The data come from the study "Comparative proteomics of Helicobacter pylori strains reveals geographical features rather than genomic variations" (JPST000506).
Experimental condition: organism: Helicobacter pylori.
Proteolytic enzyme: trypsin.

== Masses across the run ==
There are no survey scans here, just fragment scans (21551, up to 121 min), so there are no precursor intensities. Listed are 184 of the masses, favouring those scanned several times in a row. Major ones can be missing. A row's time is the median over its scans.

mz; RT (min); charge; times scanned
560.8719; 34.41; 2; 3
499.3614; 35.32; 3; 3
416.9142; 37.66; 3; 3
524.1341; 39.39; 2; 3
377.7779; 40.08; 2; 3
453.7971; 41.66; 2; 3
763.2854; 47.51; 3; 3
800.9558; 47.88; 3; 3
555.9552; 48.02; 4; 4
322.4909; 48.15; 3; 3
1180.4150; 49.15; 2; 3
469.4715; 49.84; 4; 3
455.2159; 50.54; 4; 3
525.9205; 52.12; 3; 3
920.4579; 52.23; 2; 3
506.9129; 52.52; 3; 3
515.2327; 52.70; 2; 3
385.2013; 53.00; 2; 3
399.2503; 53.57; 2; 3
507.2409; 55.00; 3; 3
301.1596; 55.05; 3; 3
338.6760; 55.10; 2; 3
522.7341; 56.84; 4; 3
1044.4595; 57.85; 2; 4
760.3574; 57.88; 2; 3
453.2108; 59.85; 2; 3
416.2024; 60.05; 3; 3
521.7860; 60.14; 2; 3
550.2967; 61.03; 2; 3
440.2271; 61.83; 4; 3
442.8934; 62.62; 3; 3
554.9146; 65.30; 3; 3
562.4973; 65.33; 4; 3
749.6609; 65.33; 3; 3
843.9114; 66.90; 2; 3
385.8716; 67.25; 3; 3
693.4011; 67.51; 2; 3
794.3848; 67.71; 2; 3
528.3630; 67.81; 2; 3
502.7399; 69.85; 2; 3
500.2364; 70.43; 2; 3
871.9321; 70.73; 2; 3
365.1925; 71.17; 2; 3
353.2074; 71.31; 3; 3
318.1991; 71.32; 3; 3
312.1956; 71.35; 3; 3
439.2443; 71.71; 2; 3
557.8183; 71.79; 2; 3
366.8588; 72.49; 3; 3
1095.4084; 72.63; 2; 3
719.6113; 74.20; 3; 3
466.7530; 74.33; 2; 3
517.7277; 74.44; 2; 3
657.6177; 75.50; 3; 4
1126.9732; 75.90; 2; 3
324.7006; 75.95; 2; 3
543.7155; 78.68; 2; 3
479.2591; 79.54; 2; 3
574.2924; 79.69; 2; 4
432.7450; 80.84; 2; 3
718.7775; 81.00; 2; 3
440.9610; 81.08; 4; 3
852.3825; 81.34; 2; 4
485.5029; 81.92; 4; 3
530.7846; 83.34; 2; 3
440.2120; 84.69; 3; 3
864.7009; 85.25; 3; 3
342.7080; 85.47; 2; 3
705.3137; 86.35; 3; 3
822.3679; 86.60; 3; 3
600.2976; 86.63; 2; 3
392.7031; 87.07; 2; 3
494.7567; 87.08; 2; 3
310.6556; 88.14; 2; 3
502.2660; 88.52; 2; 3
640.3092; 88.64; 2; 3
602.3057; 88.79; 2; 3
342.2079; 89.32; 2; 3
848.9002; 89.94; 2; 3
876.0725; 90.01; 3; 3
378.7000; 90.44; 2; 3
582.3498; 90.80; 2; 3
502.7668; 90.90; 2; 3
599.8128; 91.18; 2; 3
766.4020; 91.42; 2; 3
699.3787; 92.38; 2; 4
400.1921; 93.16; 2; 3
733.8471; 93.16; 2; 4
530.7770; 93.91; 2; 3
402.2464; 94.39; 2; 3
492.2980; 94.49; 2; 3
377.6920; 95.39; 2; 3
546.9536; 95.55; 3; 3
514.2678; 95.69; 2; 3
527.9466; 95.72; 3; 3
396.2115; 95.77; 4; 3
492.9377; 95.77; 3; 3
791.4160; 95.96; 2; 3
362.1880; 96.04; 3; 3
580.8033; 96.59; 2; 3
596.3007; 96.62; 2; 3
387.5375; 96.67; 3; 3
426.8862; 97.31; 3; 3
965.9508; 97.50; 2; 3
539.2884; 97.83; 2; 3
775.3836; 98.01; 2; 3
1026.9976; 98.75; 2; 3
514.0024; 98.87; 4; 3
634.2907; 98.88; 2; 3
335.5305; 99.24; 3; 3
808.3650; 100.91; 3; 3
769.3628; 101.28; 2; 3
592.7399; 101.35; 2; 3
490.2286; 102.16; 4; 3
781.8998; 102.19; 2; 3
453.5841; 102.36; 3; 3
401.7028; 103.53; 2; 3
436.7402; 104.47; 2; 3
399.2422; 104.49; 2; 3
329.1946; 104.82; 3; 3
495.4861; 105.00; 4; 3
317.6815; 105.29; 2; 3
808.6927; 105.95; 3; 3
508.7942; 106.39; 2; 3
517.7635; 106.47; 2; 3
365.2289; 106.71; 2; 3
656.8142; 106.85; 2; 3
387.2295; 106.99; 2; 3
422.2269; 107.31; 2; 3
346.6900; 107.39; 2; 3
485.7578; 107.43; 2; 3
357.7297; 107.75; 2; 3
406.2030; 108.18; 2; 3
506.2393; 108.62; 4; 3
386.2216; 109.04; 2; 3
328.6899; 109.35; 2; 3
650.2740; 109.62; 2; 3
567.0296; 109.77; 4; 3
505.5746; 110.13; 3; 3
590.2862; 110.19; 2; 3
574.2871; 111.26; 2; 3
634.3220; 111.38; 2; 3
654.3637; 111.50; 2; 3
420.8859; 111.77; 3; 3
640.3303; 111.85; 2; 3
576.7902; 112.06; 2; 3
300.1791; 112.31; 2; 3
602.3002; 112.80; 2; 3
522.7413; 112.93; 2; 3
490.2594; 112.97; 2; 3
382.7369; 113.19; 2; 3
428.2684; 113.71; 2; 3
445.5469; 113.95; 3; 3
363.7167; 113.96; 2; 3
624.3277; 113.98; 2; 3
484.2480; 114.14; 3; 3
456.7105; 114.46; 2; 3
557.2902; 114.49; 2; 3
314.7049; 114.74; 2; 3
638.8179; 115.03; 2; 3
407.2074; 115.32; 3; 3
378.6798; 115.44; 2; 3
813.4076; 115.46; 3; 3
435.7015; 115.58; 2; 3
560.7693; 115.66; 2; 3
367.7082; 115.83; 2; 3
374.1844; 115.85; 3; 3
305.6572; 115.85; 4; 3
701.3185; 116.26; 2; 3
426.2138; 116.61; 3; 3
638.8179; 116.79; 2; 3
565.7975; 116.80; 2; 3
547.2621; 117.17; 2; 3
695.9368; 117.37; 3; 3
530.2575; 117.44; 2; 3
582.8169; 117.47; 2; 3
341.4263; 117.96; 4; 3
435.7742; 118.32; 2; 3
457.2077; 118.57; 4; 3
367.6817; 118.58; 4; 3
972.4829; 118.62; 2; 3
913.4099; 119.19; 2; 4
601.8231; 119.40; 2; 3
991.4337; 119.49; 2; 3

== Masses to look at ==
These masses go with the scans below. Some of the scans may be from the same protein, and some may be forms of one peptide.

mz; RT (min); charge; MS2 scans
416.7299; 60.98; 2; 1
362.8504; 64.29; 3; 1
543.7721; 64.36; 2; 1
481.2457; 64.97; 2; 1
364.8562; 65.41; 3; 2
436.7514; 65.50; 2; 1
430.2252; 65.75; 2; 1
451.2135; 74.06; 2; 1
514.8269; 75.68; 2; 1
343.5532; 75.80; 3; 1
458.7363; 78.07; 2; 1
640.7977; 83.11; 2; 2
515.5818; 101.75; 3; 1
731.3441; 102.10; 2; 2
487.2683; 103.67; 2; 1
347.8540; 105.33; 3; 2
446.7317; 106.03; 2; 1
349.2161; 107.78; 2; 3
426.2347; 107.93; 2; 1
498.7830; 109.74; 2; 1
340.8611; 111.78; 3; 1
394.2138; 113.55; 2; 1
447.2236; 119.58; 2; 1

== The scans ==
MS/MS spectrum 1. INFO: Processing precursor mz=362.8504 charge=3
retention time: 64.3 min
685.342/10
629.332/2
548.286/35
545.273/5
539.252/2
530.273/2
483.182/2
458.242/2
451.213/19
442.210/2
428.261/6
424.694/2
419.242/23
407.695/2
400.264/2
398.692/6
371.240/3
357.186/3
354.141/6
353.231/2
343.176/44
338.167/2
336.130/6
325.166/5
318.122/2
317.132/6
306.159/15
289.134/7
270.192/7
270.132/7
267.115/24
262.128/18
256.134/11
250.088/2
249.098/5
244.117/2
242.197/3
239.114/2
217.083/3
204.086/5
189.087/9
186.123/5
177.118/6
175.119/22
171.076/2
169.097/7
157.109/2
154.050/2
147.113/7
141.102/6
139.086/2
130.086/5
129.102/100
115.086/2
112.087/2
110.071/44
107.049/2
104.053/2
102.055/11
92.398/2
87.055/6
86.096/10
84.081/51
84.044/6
Leading candidate: GKSEHEIMR (prob. 99%)
From: NADP-specific glutamate dehydrogenase (gdhA, P55990)
Fragment ions: 84.044 = E-H2O immonium; 84.081 = K-NH3 immonium; 86.096 = L/I immonium; 102.055 = E immonium; 104.053 = M immonium; 110.071 = H immonium; 112.087 = R-NH3 immonium; 157.109 = y1-H2O; 169.097 = b2-NH3; 175.119 = y1; 186.123 = b2; 189.087 = internal SE-CO; 217.083 = internal SE; 270.132 = b5²⁺; 289.134 = y2-NH3; 306.159 = y2; 336.130 = internal SEH-H2O; 343.176 = y5²⁺; 354.141 = internal SEH; 398.692 = y6-H2O²⁺; 407.695 = y6²⁺; 419.242 = y3; 442.210 = y7-H2O²⁺; 451.213 = y7²⁺; 483.182 = internal SEHE; 530.273 = y4-H2O; 539.252 = b5; 548.286 = y4; 685.342 = y5

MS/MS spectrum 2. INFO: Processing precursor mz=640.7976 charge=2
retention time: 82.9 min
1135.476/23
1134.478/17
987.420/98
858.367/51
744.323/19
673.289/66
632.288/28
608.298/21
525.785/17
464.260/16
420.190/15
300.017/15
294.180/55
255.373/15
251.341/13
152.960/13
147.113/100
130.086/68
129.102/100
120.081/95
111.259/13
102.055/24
Leading candidate: ASERNDANEFK (prob. 99%)
From: 50S ribosomal protein L22 (HK440_03265, A0AAE7DU84)
Fragment ions: 102.055 = E immonium; 120.081 = F immonium; 129.102 = y1-H2O; 130.086 = y1-NH3; 147.113 = y1; 294.180 = y2; 608.298 = y5; 632.288 = prec-NH3²⁺; 673.289 = b6; 744.323 = b7; 858.367 = b8; 1134.478 = b10; 1135.476 = b10 M+1

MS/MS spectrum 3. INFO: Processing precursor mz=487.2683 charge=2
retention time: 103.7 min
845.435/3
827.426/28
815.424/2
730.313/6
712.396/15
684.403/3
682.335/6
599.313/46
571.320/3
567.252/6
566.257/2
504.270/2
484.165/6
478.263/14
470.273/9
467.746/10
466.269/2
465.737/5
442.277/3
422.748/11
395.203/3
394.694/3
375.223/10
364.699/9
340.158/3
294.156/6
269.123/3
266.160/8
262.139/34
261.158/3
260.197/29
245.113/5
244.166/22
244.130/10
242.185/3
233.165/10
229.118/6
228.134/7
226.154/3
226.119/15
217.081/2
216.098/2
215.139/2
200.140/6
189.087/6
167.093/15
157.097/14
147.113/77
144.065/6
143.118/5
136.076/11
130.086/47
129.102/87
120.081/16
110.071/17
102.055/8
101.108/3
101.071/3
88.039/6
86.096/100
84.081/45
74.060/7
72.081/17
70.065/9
Leading candidate: ERAIEIDK (prob. 80%)
From: a variant or close relative of Fibronectin-binding domain-containing protein (HGK51_07470, A0ABD7CF26), if the peptide is right
Fragment ions: 84.081 = K-NH3 immonium; 86.096 = L/I immonium; 88.039 = D immonium; 101.108 = K immonium; 102.055 = a1; 129.102 = y1-H2O; 130.086 = y1-NH3; 147.113 = y1; 229.118 = internal ID; 244.130 = y2-H2O; 245.113 = y2-NH3; 262.139 = y2; 269.123 = b2-NH3; 340.158 = b3-NH3; 375.223 = y3; 422.748 = y7²⁺; 442.277 = a4; 470.273 = b4; 478.263 = prec-H2O²⁺; 504.270 = y4; 571.320 = a5; 599.313 = b5; 684.403 = a6; 712.396 = b6; 827.426 = b7

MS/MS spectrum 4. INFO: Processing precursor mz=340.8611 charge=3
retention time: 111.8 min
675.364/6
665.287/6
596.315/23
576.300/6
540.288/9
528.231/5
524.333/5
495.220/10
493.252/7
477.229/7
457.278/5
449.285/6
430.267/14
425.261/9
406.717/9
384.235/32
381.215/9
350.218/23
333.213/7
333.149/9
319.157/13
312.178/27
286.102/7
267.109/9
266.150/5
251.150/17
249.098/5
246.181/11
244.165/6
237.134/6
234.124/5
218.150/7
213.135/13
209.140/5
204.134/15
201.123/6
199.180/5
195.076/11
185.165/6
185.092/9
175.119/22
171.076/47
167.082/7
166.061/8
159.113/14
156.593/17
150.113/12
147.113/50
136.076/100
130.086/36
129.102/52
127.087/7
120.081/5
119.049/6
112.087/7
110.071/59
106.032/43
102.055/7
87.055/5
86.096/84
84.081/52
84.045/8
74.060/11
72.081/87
Leading candidate: (+57.02)-RIGPDLHR (prob. 50%)
From: Cytochrome-c oxidase, cbb3-type subunit II (ccoO, A0A496JFL0), if the peptide is right
Fragment ions: 86.096 = L/I immonium; 110.071 = H immonium; 112.087 = R-NH3 immonium; 156.593 = y2²⁺; 175.119 = y1; 213.135 = y3²⁺; 312.178 = y2; 384.235 = b3; 425.261 = y3; 540.288 = y4; 596.315 = b5

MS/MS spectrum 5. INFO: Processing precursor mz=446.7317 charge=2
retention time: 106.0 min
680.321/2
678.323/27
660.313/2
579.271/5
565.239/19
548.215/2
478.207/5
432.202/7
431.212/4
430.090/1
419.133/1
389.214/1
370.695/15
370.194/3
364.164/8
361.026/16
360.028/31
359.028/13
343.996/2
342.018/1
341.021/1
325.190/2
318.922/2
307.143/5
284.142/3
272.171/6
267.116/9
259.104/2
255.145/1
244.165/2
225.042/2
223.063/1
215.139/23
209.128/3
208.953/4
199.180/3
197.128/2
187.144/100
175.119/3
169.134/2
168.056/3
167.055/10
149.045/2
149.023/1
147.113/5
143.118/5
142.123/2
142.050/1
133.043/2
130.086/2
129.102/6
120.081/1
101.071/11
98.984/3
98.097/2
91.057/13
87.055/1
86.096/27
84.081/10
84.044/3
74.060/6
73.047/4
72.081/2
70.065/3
Leading candidate: TLLSNGC(+57.02)K (prob. 99%)
From: NADP-specific glutamate dehydrogenase (gdhA, P55990)
Fragment ions: 74.060 = a1; 84.081 = K-NH3 immonium; 86.096 = L/I immonium; 87.055 = N immonium; 129.102 = y1-H2O; 130.086 = y1-NH3; 133.043 = C(cam) immonium; 147.113 = y1; 187.144 = a2; 197.128 = b2-H2O; 215.139 = b2; 259.104 = internal SNG; 307.143 = y2; 364.164 = y3; 419.133 = internal SNGC(+57.02); 478.207 = y4; 548.215 = y5-NH3; 565.239 = y5; 660.313 = y6-H2O; 678.323 = y6

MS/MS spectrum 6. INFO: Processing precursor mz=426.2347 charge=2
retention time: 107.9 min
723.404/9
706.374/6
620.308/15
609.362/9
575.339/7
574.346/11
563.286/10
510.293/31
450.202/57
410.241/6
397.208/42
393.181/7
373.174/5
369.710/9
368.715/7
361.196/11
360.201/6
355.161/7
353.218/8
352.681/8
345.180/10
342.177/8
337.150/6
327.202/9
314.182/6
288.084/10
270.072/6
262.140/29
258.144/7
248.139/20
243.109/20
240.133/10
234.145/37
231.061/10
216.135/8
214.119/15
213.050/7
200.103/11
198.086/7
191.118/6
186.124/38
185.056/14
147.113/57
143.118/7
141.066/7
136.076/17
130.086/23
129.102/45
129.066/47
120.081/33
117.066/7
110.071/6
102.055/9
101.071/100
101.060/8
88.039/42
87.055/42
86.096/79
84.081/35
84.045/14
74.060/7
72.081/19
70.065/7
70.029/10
Leading candidate: GANVIYSK (prob. 99%)
From: Fibronectin-binding domain-containing protein (HGK51_07470, A0ABD7CF26)
Fragment ions: 72.081 = V immonium; 84.081 = K-NH3 immonium; 86.096 = L/I immonium; 87.055 = N immonium; 101.071 = a2; 129.066 = b2; 129.102 = y1-H2O; 130.086 = y1-NH3; 136.076 = Y immonium; 147.113 = y1; 186.124 = internal NV-CO; 214.119 = internal NV; 216.135 = y2-H2O; 234.145 = y2; 243.109 = b3; 314.182 = a4; 327.202 = internal NVI; 342.177 = b4; 397.208 = y3; 510.293 = y4; 609.362 = y5; 706.374 = y6-NH3; 723.404 = y6

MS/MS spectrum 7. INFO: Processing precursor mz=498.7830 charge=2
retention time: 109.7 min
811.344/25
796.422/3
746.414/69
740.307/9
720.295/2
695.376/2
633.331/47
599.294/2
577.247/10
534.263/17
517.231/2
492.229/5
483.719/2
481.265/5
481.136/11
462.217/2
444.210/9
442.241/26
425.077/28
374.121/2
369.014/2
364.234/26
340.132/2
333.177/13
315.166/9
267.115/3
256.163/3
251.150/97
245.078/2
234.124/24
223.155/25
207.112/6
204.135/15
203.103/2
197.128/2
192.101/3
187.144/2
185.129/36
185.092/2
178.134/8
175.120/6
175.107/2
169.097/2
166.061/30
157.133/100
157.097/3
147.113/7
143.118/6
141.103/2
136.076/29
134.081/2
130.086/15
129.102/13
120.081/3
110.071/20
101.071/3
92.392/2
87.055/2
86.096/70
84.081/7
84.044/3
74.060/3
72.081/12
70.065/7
Leading candidate: LHLVGNTSR (prob. 80%)
From: L-seryl-tRNA(Sec) selenium transferase (selA, A0ABD4B6Y5), if the peptide is right
Fragment ions: 72.081 = V immonium; 74.060 = T immonium; 86.096 = L/I immonium; 87.055 = N immonium; 110.071 = H immonium; 129.102 = internal VG-CO; 157.097 = internal VG; 175.120 = y1; 223.155 = a2; 251.150 = b2; 364.234 = b3; 442.241 = y8²⁺; 517.231 = y5-NH3; 534.263 = y5; 633.331 = y6; 746.414 = y7

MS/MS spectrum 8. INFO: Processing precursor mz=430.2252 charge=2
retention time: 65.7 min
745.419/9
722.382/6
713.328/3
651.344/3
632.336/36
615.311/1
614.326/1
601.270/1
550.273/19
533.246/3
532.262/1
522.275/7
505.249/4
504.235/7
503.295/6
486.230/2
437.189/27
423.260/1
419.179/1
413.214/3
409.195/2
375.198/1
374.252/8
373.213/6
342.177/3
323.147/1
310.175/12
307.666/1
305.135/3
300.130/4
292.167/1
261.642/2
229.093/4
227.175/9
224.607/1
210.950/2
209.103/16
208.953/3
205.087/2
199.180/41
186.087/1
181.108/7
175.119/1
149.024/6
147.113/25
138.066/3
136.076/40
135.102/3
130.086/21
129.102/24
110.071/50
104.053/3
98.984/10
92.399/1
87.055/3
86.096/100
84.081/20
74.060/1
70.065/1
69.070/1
Leading candidate: HANNLYK (prob. 99%)
From: 2,3,4,5-tetrahydropyridine-2,6-dicarboxylate N-succinyltransferase (dapD, O25343)
Fragment ions: 84.081 = K-NH3 immonium; 86.096 = L/I immonium; 87.055 = N immonium; 110.071 = H immonium; 129.102 = y1-H2O; 130.086 = y1-NH3; 136.076 = Y immonium; 147.113 = y1; 181.108 = a2; 186.087 = internal AN; 209.103 = b2; 229.093 = internal NN; 292.167 = y2-H2O; 300.130 = internal ANN; 305.135 = b3-H2O; 310.175 = y2; 323.147 = b3; 342.177 = internal NNL; 409.195 = a4; 413.214 = internal ANNL; 419.179 = b4-H2O; 423.260 = y3; 437.189 = b4; 522.275 = a5; 532.262 = b5-H2O; 533.246 = b5-NH3; 550.273 = b5; 651.344 = y5; 722.382 = y6

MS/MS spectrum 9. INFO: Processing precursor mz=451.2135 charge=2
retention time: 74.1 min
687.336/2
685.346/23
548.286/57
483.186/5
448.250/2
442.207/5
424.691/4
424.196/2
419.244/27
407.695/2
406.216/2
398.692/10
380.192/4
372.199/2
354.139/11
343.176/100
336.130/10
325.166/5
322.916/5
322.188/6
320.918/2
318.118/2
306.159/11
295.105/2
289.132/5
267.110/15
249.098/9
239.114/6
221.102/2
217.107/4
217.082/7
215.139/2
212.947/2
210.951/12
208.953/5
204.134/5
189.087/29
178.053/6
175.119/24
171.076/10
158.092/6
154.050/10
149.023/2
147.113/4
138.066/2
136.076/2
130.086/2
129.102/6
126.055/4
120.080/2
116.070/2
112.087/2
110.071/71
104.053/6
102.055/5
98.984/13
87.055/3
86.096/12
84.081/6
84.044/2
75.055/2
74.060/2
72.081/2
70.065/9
Compared with scan 1, this peptide measures about 185.12 Da lighter. The peaks in common include that scan's y1, y2, y3, y4, y5, y5²⁺ and y6²⁺. Shifted by that mass: that scan's b5 to 354.139 (b3 here).
Leading candidate: SEHEIMR (prob. 99%)
From: NADP-specific glutamate dehydrogenase (gdhA, P55990)
Fragment ions: 84.044 = E-H2O immonium; 86.096 = L/I immonium; 102.055 = E immonium; 104.053 = M immonium; 110.071 = H immonium; 112.087 = R-NH3 immonium; 158.092 = y1-NH3; 175.119 = y1; 189.087 = a2; 217.082 = b2; 239.114 = internal EH-CO; 249.098 = internal EH-H2O; 267.110 = internal EH; 289.132 = y2-NH3; 306.159 = y2; 336.130 = b3-H2O; 343.176 = y5²⁺; 354.139 = b3; 380.192 = internal HEI; 398.692 = y6-H2O²⁺; 407.695 = y6²⁺; 419.244 = y3; 442.207 = prec-H2O²⁺; 483.186 = b4; 548.286 = y4; 685.346 = y5

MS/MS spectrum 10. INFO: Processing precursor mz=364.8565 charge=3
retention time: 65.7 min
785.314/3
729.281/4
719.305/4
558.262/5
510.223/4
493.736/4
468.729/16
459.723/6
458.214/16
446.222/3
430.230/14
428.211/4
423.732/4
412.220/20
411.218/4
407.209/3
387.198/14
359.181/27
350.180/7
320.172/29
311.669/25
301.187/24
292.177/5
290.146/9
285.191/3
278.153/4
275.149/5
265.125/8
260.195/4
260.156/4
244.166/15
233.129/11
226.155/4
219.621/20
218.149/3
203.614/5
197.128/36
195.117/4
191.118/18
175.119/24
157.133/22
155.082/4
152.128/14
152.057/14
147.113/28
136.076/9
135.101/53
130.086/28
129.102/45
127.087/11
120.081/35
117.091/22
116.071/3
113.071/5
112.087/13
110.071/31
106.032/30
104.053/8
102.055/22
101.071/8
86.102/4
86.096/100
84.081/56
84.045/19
Leading candidate: RYPTERDR (prob. 55%)
From: DUF5644 domain-containing protein (EGM89_06360, A0AB74KME9) (or a close relative), if the peptide is right
Fragment ions: 84.045 = E-H2O immonium; 102.055 = E immonium; 112.087 = R-NH3 immonium; 136.076 = Y immonium; 175.119 = y1; 290.146 = y2; 292.177 = a2; 320.172 = b2; 359.181 = prec-NH3³⁺; 387.198 = y6²⁺; 459.723 = b7²⁺; 468.729 = y7²⁺; 558.262 = y4-NH3

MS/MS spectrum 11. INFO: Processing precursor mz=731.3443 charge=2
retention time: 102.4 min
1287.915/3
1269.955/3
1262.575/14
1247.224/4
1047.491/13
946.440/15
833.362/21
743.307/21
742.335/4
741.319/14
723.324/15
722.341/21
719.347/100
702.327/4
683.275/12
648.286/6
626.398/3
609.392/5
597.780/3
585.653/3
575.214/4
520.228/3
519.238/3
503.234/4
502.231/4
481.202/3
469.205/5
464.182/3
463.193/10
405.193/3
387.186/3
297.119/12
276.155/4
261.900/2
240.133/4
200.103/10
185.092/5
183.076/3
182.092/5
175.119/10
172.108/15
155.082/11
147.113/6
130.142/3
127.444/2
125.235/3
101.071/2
Leading candidate: QANTTLNAQN(+0.98)EEK (prob. 70%); or QANTTLNAQ(+0.98)NEEK (prob. 20%); or QANTTLN(+0.98)AQNEEK (prob. 5%)
Same sequence; the site is what is uncertain.
From: DUF904 domain-containing protein (DD776_02260, A0A3N5C890)
Fragment ions for the leading candidate: 101.071 = a1; 147.113 = y1; 172.108 = a2; 182.092 = b2-H2O; 183.076 = b2-NH3; 200.103 = b2; 276.155 = y2; 297.119 = b3-NH3; 387.186 = y3-H2O; 405.193 = y3; 520.228 = y4; 648.286 = y5; 722.341 = prec-H2O²⁺; 833.362 = y7; 946.440 = y8; 1047.491 = y9; 1262.575 = y11

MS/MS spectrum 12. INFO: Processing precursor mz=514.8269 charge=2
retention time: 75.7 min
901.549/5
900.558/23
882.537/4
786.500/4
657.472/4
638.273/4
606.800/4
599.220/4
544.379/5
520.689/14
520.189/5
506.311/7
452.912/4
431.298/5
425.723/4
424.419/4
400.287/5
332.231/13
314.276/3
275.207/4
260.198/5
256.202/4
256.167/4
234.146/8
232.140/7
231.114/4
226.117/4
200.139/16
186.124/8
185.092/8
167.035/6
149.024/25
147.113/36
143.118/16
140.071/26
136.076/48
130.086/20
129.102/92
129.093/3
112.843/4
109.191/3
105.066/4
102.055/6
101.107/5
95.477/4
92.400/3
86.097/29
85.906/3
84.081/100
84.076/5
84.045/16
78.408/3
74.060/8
Leading candidate: KNELIVGKK (prob. 99%)
From: tRNA-specific 2-thiouridylase MnmA (mnmA, Q9ZJQ0)
Fragment ions: 84.045 = E-H2O immonium; 84.081 = K-NH3 immonium; 86.097 = L/I immonium; 101.107 = a1; 102.055 = E immonium; 129.102 = y1-H2O; 130.086 = y1-NH3; 147.113 = y1; 226.117 = b2-NH3; 275.207 = y2; 332.231 = y3; 431.298 = y4; 506.311 = prec-NH3²⁺; 544.379 = y5; 657.472 = y6; 786.500 = y7; 882.537 = b8; 900.558 = y8

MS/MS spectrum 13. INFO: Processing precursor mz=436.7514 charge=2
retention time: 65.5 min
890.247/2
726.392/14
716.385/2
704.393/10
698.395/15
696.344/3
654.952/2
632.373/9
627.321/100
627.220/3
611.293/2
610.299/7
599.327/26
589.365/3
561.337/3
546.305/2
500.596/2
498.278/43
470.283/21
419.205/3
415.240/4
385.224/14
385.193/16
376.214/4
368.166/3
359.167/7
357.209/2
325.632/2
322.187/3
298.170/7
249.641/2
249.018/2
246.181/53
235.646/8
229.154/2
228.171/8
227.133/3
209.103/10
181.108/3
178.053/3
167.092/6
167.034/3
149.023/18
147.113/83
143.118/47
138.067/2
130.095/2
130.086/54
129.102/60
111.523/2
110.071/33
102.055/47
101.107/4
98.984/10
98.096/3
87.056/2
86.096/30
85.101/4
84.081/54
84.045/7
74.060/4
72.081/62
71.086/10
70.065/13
Leading candidate: RGGNIEVK (prob. 85%)
From: Flagellar hook-associated protein 2 (fliD, P96786)
Fragment ions: 72.081 = V immonium; 84.045 = E-H2O immonium; 84.081 = K-NH3 immonium; 86.096 = L/I immonium; 87.056 = N immonium; 101.107 = K immonium; 102.055 = E immonium; 129.102 = y1-H2O; 130.086 = y1-NH3; 147.113 = y1; 228.171 = y2-H2O; 229.154 = y2-NH3; 246.181 = y2; 249.641 = b5²⁺; 357.209 = y3-H2O; 368.166 = b4-NH3; 385.193 = b4; 470.283 = a5; 498.278 = b5; 599.327 = a6; 610.299 = b6-NH3; 627.321 = b6; 698.395 = a7; 726.392 = b7

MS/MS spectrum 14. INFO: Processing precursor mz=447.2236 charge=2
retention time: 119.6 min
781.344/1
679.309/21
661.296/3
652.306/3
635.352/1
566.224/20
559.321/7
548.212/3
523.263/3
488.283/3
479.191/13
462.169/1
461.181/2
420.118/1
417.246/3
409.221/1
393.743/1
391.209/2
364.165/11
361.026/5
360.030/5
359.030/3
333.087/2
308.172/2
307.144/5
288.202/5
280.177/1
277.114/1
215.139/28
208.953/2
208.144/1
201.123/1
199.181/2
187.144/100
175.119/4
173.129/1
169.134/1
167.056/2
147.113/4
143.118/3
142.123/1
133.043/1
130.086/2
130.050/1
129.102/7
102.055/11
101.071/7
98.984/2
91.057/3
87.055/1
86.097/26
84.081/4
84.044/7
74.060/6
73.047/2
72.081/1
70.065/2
Against scan 5, this peptide measures about 0.98 Da heavier. Recurring here: scan 5's b2, y1, y2 and y3. Moved by the same mass: that scan's y4 to 479.191, y5 to 566.224, y6 to 679.309.
Leading candidate: TLLSN(+0.98)GC(+57.02)K (prob. 99%)
From: NADP-specific glutamate dehydrogenase (gdhA, P55990)
Fragment ions: 74.060 = a1; 84.081 = K-NH3 immonium; 86.097 = L/I immonium; 129.102 = y1-H2O; 130.086 = y1-NH3; 133.043 = C(cam) immonium; 147.113 = y1; 173.129 = internal LS-CO; 187.144 = a2; 201.123 = internal LS; 215.139 = b2; 307.144 = y2; 333.087 = internal N(+0.98)GC(+57.02); 364.165 = y3; 420.118 = internal SN(+0.98)GC(+57.02); 461.181 = y4-H2O; 462.169 = y4-NH3; 479.191 = y4; 548.212 = y5-H2O; 566.224 = y5; 661.296 = y6-H2O; 679.309 = y6

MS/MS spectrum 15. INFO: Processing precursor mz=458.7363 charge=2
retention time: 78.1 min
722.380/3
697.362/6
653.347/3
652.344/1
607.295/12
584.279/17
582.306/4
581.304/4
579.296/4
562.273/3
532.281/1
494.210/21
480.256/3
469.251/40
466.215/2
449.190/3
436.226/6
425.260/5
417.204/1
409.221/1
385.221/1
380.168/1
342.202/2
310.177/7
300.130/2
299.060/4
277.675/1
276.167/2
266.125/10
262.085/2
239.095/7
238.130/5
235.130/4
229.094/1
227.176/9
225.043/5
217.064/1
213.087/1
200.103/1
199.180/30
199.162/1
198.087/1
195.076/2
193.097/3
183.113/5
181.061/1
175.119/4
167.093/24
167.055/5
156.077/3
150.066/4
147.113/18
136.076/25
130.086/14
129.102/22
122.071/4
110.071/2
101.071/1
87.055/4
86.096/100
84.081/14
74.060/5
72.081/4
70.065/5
Compared with scan 8, this peptide measures about 57.02 Da heavier. Recurring here: that scan's y1, y2 and y6. Shifted by that mass: that scan's b2 to 266.125, b3 to 380.168, b4 to 494.210, b5 to 607.295.
Leading candidate: (+57.02)-HANNLYK (prob. 70%); or H(+57.02)ANNLYK (prob. 15%)
Same sequence; the site is what is uncertain.
From: 2,3,4,5-tetrahydropyridine-2,6-dicarboxylate N-succinyltransferase (dapD, O25343)
Fragment ions for the leading candidate: 84.081 = K-NH3 immonium; 86.096 = L/I immonium; 87.055 = N immonium; 110.071 = H immonium; 129.102 = y1-H2O; 130.086 = y1-NH3; 136.076 = Y immonium; 147.113 = y1; 167.093 = a1; 229.094 = internal NN; 238.130 = a2; 239.095 = b4-NH3²⁺; 266.125 = b2; 300.130 = internal ANN; 310.177 = y2; 380.168 = b3; 466.215 = a4; 494.210 = b4; 579.296 = a5; 607.295 = b5; 722.380 = y6

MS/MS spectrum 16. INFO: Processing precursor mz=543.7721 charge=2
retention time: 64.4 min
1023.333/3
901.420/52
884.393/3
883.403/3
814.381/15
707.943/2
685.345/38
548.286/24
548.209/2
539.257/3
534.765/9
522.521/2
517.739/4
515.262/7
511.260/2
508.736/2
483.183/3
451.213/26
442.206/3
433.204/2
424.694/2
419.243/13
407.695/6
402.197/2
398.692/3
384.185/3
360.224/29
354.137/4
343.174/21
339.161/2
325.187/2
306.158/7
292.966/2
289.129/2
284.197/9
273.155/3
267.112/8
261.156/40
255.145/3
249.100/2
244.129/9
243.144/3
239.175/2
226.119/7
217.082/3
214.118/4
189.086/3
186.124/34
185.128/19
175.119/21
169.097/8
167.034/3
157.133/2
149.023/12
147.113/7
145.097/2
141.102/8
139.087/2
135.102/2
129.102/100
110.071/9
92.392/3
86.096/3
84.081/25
Same neutral mass as scan 1, in a different charge state and at about the same time. Recurring here: that scan's y1, y2, y3, y4, y5, y5²⁺, y6²⁺ and y7²⁺.
Leading candidate: GKSEHEIMR (prob. 99%)
From: NADP-specific glutamate dehydrogenase (gdhA, P55990)
Fragment ions: 84.081 = K-NH3 immonium; 86.096 = L/I immonium; 110.071 = H immonium; 169.097 = b2-NH3; 175.119 = y1; 186.124 = b2; 189.086 = internal SE-CO; 217.082 = internal SE; 255.145 = b3-H2O; 273.155 = b3; 289.129 = y2-NH3; 306.158 = y2; 343.174 = y5²⁺; 384.185 = b4-H2O; 398.692 = y6-H2O²⁺; 402.197 = b4; 407.695 = y6²⁺; 419.243 = y3; 442.206 = y7-H2O²⁺; 451.213 = y7²⁺; 483.183 = internal SEHE; 511.260 = a5; 515.262 = y8²⁺; 534.765 = prec-H2O²⁺; 539.257 = b5; 548.286 = y4; 685.345 = y5; 814.381 = y6; 883.403 = y7-H2O; 884.393 = y7-NH3; 901.420 = y7

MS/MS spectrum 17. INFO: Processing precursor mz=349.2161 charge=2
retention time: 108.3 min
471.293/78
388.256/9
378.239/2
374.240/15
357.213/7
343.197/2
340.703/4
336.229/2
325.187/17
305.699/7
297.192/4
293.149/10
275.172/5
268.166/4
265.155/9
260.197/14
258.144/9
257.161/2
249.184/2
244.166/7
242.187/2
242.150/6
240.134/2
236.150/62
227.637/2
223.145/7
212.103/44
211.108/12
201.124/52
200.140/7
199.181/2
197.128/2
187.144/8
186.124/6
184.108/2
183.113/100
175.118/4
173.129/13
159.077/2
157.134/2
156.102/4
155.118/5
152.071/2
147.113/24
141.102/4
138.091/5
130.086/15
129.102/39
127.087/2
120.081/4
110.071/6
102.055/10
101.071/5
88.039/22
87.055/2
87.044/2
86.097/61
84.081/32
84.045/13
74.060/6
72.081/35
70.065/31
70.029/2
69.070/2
Leading candidate: no confident match

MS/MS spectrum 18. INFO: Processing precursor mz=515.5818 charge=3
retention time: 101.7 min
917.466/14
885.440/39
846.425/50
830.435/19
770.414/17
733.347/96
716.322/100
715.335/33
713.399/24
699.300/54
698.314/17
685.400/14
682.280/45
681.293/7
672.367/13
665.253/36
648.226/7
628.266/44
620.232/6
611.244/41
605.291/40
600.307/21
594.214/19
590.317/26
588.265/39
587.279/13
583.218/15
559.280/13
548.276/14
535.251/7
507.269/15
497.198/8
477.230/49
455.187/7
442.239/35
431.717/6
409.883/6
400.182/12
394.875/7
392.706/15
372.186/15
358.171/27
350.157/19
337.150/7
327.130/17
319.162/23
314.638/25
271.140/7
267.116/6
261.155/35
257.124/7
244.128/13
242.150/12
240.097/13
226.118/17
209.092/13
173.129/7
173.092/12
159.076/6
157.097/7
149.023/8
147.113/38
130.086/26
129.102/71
Leading candidate: VGNENNAIQQSENK (prob. 75%)
Fragment ions: 129.102 = a2; 130.086 = y1-NH3; 147.113 = y1; 157.097 = b2; 242.150 = internal IQ; 244.128 = y2-NH3; 257.124 = internal QQ; 261.155 = y2; 271.140 = b3; 358.171 = y6-H2O²⁺; 372.186 = y3-H2O; 400.182 = b4; 477.230 = y4; 497.198 = b5-NH3; 587.279 = y5-H2O; 588.265 = y5-NH3; 605.291 = y5; 611.244 = b6-NH3; 628.266 = b6; 681.293 = b7-H2O; 682.280 = b7-NH3; 699.300 = b7; 715.335 = y6-H2O; 716.322 = y6-NH3; 733.347 = y6; 846.425 = y7; 917.466 = y8

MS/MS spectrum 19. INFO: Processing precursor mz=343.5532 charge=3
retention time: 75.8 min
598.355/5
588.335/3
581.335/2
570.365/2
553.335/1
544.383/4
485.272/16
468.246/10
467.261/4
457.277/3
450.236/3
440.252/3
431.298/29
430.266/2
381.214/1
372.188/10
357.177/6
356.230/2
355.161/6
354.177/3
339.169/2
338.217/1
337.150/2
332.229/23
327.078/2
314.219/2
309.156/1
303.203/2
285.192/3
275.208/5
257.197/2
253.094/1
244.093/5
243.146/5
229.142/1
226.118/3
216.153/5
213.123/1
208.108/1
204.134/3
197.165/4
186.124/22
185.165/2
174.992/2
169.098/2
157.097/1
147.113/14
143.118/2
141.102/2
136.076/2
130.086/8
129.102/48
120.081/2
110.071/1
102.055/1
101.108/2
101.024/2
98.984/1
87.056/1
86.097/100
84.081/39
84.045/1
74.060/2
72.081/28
Same neutral mass as scan 12, in a different charge state and at about the same time. Shared peaks include that scan's y1, y2, y3, y4 and y5.
Leading candidate: KNELIVGKK (prob. 99%)
From: tRNA-specific 2-thiouridylase MnmA (mnmA, Q9ZJQ0)
Fragment ions: 72.081 = V immonium; 74.060 = y1²⁺; 84.045 = E-H2O immonium; 84.081 = K-NH3 immonium; 86.097 = L/I immonium; 87.056 = N immonium; 101.108 = a1; 102.055 = E immonium; 129.102 = y1-H2O; 130.086 = y1-NH3; 147.113 = y1; 157.097 = internal VG; 186.124 = internal GK; 216.153 = y4²⁺; 226.118 = b2-NH3; 243.146 = b2; 244.093 = internal NE; 257.197 = y2-H2O; 275.208 = y2; 285.192 = internal VGK; 314.219 = y3-H2O; 332.229 = y3; 339.169 = internal NEL-H2O; 354.177 = b3-H2O; 355.161 = b3-NH3; 357.177 = internal NEL; 372.188 = b3; 431.298 = y4; 457.277 = a4; 467.261 = b4-H2O; 468.246 = b4-NH3; 485.272 = b4; 544.383 = y5; 570.365 = a5; 581.335 = b5-NH3; 598.355 = b5

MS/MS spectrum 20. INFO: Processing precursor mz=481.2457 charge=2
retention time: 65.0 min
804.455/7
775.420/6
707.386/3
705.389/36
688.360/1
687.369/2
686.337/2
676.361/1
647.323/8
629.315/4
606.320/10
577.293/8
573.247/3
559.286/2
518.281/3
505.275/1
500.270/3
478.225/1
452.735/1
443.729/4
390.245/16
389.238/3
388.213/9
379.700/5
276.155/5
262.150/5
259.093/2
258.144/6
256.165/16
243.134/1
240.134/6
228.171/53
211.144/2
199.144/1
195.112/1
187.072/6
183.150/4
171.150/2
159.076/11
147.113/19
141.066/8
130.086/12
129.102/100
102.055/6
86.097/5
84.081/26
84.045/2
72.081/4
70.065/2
Leading candidate: GEKEELEK (prob. 99%)
From: DUF5644 domain-containing protein (EGM89_06360, A0AB74KME9)
Fragment ions: 84.045 = E-H2O immonium; 84.081 = K-NH3 immonium; 86.097 = L/I immonium; 102.055 = E immonium; 129.102 = y1-H2O; 130.086 = y1-NH3; 147.113 = y1; 159.076 = a2; 187.072 = b2; 258.144 = y2-H2O; 276.155 = y2; 379.700 = y6-NH3²⁺; 388.213 = y6²⁺; 389.238 = y3; 443.729 = y7-H2O²⁺; 452.735 = y7²⁺; 500.270 = y4-H2O; 518.281 = y4; 573.247 = b5; 629.315 = y5-H2O; 647.323 = y5; 686.337 = b6; 775.420 = y6

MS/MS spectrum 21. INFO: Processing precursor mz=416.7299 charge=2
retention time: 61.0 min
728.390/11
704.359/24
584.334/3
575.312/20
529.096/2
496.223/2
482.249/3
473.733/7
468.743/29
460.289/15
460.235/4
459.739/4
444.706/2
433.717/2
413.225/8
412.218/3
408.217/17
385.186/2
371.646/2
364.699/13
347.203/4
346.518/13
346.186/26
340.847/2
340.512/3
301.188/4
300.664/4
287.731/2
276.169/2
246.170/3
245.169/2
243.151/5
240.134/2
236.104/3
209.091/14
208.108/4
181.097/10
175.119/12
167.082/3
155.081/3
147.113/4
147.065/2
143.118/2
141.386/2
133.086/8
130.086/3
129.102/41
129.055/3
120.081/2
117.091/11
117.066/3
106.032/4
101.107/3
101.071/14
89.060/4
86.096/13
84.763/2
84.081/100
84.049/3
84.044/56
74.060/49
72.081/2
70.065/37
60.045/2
Leading candidate: KEDLATR (prob. 95%)
From: a variant or close relative of tRNA-specific 2-thiouridylase MnmA (mnmA, Q9ZJQ0)
Fragment ions: 74.060 = T immonium; 84.044 = E-H2O immonium; 84.081 = K-NH3 immonium; 86.096 = L/I immonium; 101.107 = a1; 175.119 = y1; 240.134 = b2-H2O; 276.169 = y2; 347.203 = y3; 408.217 = prec-NH3²⁺; 460.289 = y4; 575.312 = y5; 704.359 = y6

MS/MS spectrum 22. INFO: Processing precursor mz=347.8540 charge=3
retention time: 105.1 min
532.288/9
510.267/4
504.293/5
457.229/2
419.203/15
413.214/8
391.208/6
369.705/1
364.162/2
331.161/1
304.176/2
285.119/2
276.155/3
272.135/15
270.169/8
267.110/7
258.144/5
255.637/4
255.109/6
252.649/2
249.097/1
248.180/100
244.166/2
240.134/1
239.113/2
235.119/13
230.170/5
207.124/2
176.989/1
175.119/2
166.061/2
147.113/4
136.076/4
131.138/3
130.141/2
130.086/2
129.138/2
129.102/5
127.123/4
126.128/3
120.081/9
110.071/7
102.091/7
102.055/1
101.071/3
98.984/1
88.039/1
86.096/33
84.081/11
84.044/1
Leading candidate: DRFLPHEK (prob. 99%)
From: Guanosine polyphosphate pyrophosphohydrolase (BIZ48_00800, A0A1Q9JB85)
Fragment ions: 84.044 = E-H2O immonium; 84.081 = K-NH3 immonium; 86.096 = L/I immonium; 88.039 = a1; 102.055 = E immonium; 110.071 = H immonium; 120.081 = F immonium; 129.102 = y1-H2O; 130.086 = y1-NH3; 147.113 = y1; 255.109 = b2-NH3; 255.637 = y4²⁺; 258.144 = y2-H2O; 272.135 = b2; 276.155 = y2; 364.162 = internal PHE; 391.208 = a3; 413.214 = y3; 419.203 = b3; 504.293 = a4; 510.267 = y4; 532.288 = b4

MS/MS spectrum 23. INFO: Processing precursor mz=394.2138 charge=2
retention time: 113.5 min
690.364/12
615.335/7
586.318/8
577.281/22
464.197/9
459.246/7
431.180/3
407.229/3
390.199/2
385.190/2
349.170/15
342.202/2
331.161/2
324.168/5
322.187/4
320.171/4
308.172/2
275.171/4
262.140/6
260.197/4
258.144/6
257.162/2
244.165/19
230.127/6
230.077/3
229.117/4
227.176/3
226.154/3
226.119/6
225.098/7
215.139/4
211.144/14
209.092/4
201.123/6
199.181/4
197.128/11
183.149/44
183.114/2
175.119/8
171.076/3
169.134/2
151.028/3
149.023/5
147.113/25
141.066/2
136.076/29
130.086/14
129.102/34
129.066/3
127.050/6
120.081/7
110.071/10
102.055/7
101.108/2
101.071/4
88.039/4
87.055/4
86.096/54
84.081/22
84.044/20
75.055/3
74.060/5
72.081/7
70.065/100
Leading candidate: PLLDSDK (prob. 99%)
From: NADP-specific glutamate dehydrogenase (gdhA, P55990)
Fragment ions: 70.065 = P immonium; 84.081 = K-NH3 immonium; 86.096 = L/I immonium; 88.039 = D immonium; 101.108 = K immonium; 129.102 = y1-H2O; 130.086 = y1-NH3; 147.113 = y1; 183.149 = a2; 199.181 = internal LL-CO; 201.123 = internal LD-CO; 211.144 = b2; 227.176 = internal LL; 229.117 = internal LD; 262.140 = y2; 331.161 = y3-H2O; 342.202 = internal LLD; 349.170 = y3; 464.197 = y4; 577.281 = y5; 690.364 = y6

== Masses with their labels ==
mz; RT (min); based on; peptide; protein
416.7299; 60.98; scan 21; KEDLATR; a variant or close relative of mnmA
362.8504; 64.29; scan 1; GKSEHEIMR; gdhA
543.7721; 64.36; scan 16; GKSEHEIMR; gdhA
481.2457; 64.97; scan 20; GEKEELEK; DUF5644 domain-containing protein (A0AB74KME9)
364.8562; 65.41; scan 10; RYPTERDR (uncertain); DUF5644 domain-containing protein (A0AB74KME9) (or a close relative), if the peptide is right
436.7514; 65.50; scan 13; RGGNIEVK; fliD
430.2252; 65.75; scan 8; HANNLYK; dapD
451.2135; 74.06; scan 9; SEHEIMR; gdhA
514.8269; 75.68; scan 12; KNELIVGKK; mnmA
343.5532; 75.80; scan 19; KNELIVGKK; mnmA
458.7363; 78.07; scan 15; (+57.02)-HANNLYK (site uncertain); dapD
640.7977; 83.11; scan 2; ASERNDANEFK; 50S ribosomal protein L22 (A0AAE7DU84)
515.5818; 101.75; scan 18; VGNENNAIQQSENK (uncertain); -
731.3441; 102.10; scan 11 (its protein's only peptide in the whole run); QANTTLNAQN(+0.98)EEK (site uncertain); DUF904 domain-containing protein (A0A3N5C890) (rests on one peptide)
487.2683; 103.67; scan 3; ERAIEIDK (uncertain); a variant or close relative of Fibronectin-binding domain-containing protein (A0ABD7CF26), if the peptide is right
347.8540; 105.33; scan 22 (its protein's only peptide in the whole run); DRFLPHEK; Guanosine polyphosphate pyrophosphohydrolase (A0A1Q9JB85) (rests on one peptide)
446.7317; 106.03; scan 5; TLLSNGC(+57.02)K; gdhA
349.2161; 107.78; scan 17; not assigned; -
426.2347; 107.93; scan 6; GANVIYSK; Fibronectin-binding domain-containing protein (A0ABD7CF26)
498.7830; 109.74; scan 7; LHLVGNTSR (uncertain); selA, if the peptide is right
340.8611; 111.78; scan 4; (+57.02)-RIGPDLHR (uncertain); ccoO, if the peptide is right
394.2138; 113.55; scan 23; PLLDSDK; gdhA
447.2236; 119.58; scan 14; TLLSN(+0.98)GC(+57.02)K; gdhA

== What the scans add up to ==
- Scans 1, 5, 9, 14, 16 and 23: 4 peptides of NADP-specific glutamate dehydrogenase (gdhA, P55990). These scans cover residues 33-39, 133-141 and 335-342 of its 448 residues.
- Scans 12, 19 and 21: 2 peptides of tRNA-specific 2-thiouridylase MnmA (mnmA, Q9ZJQ0) or of its close relatives.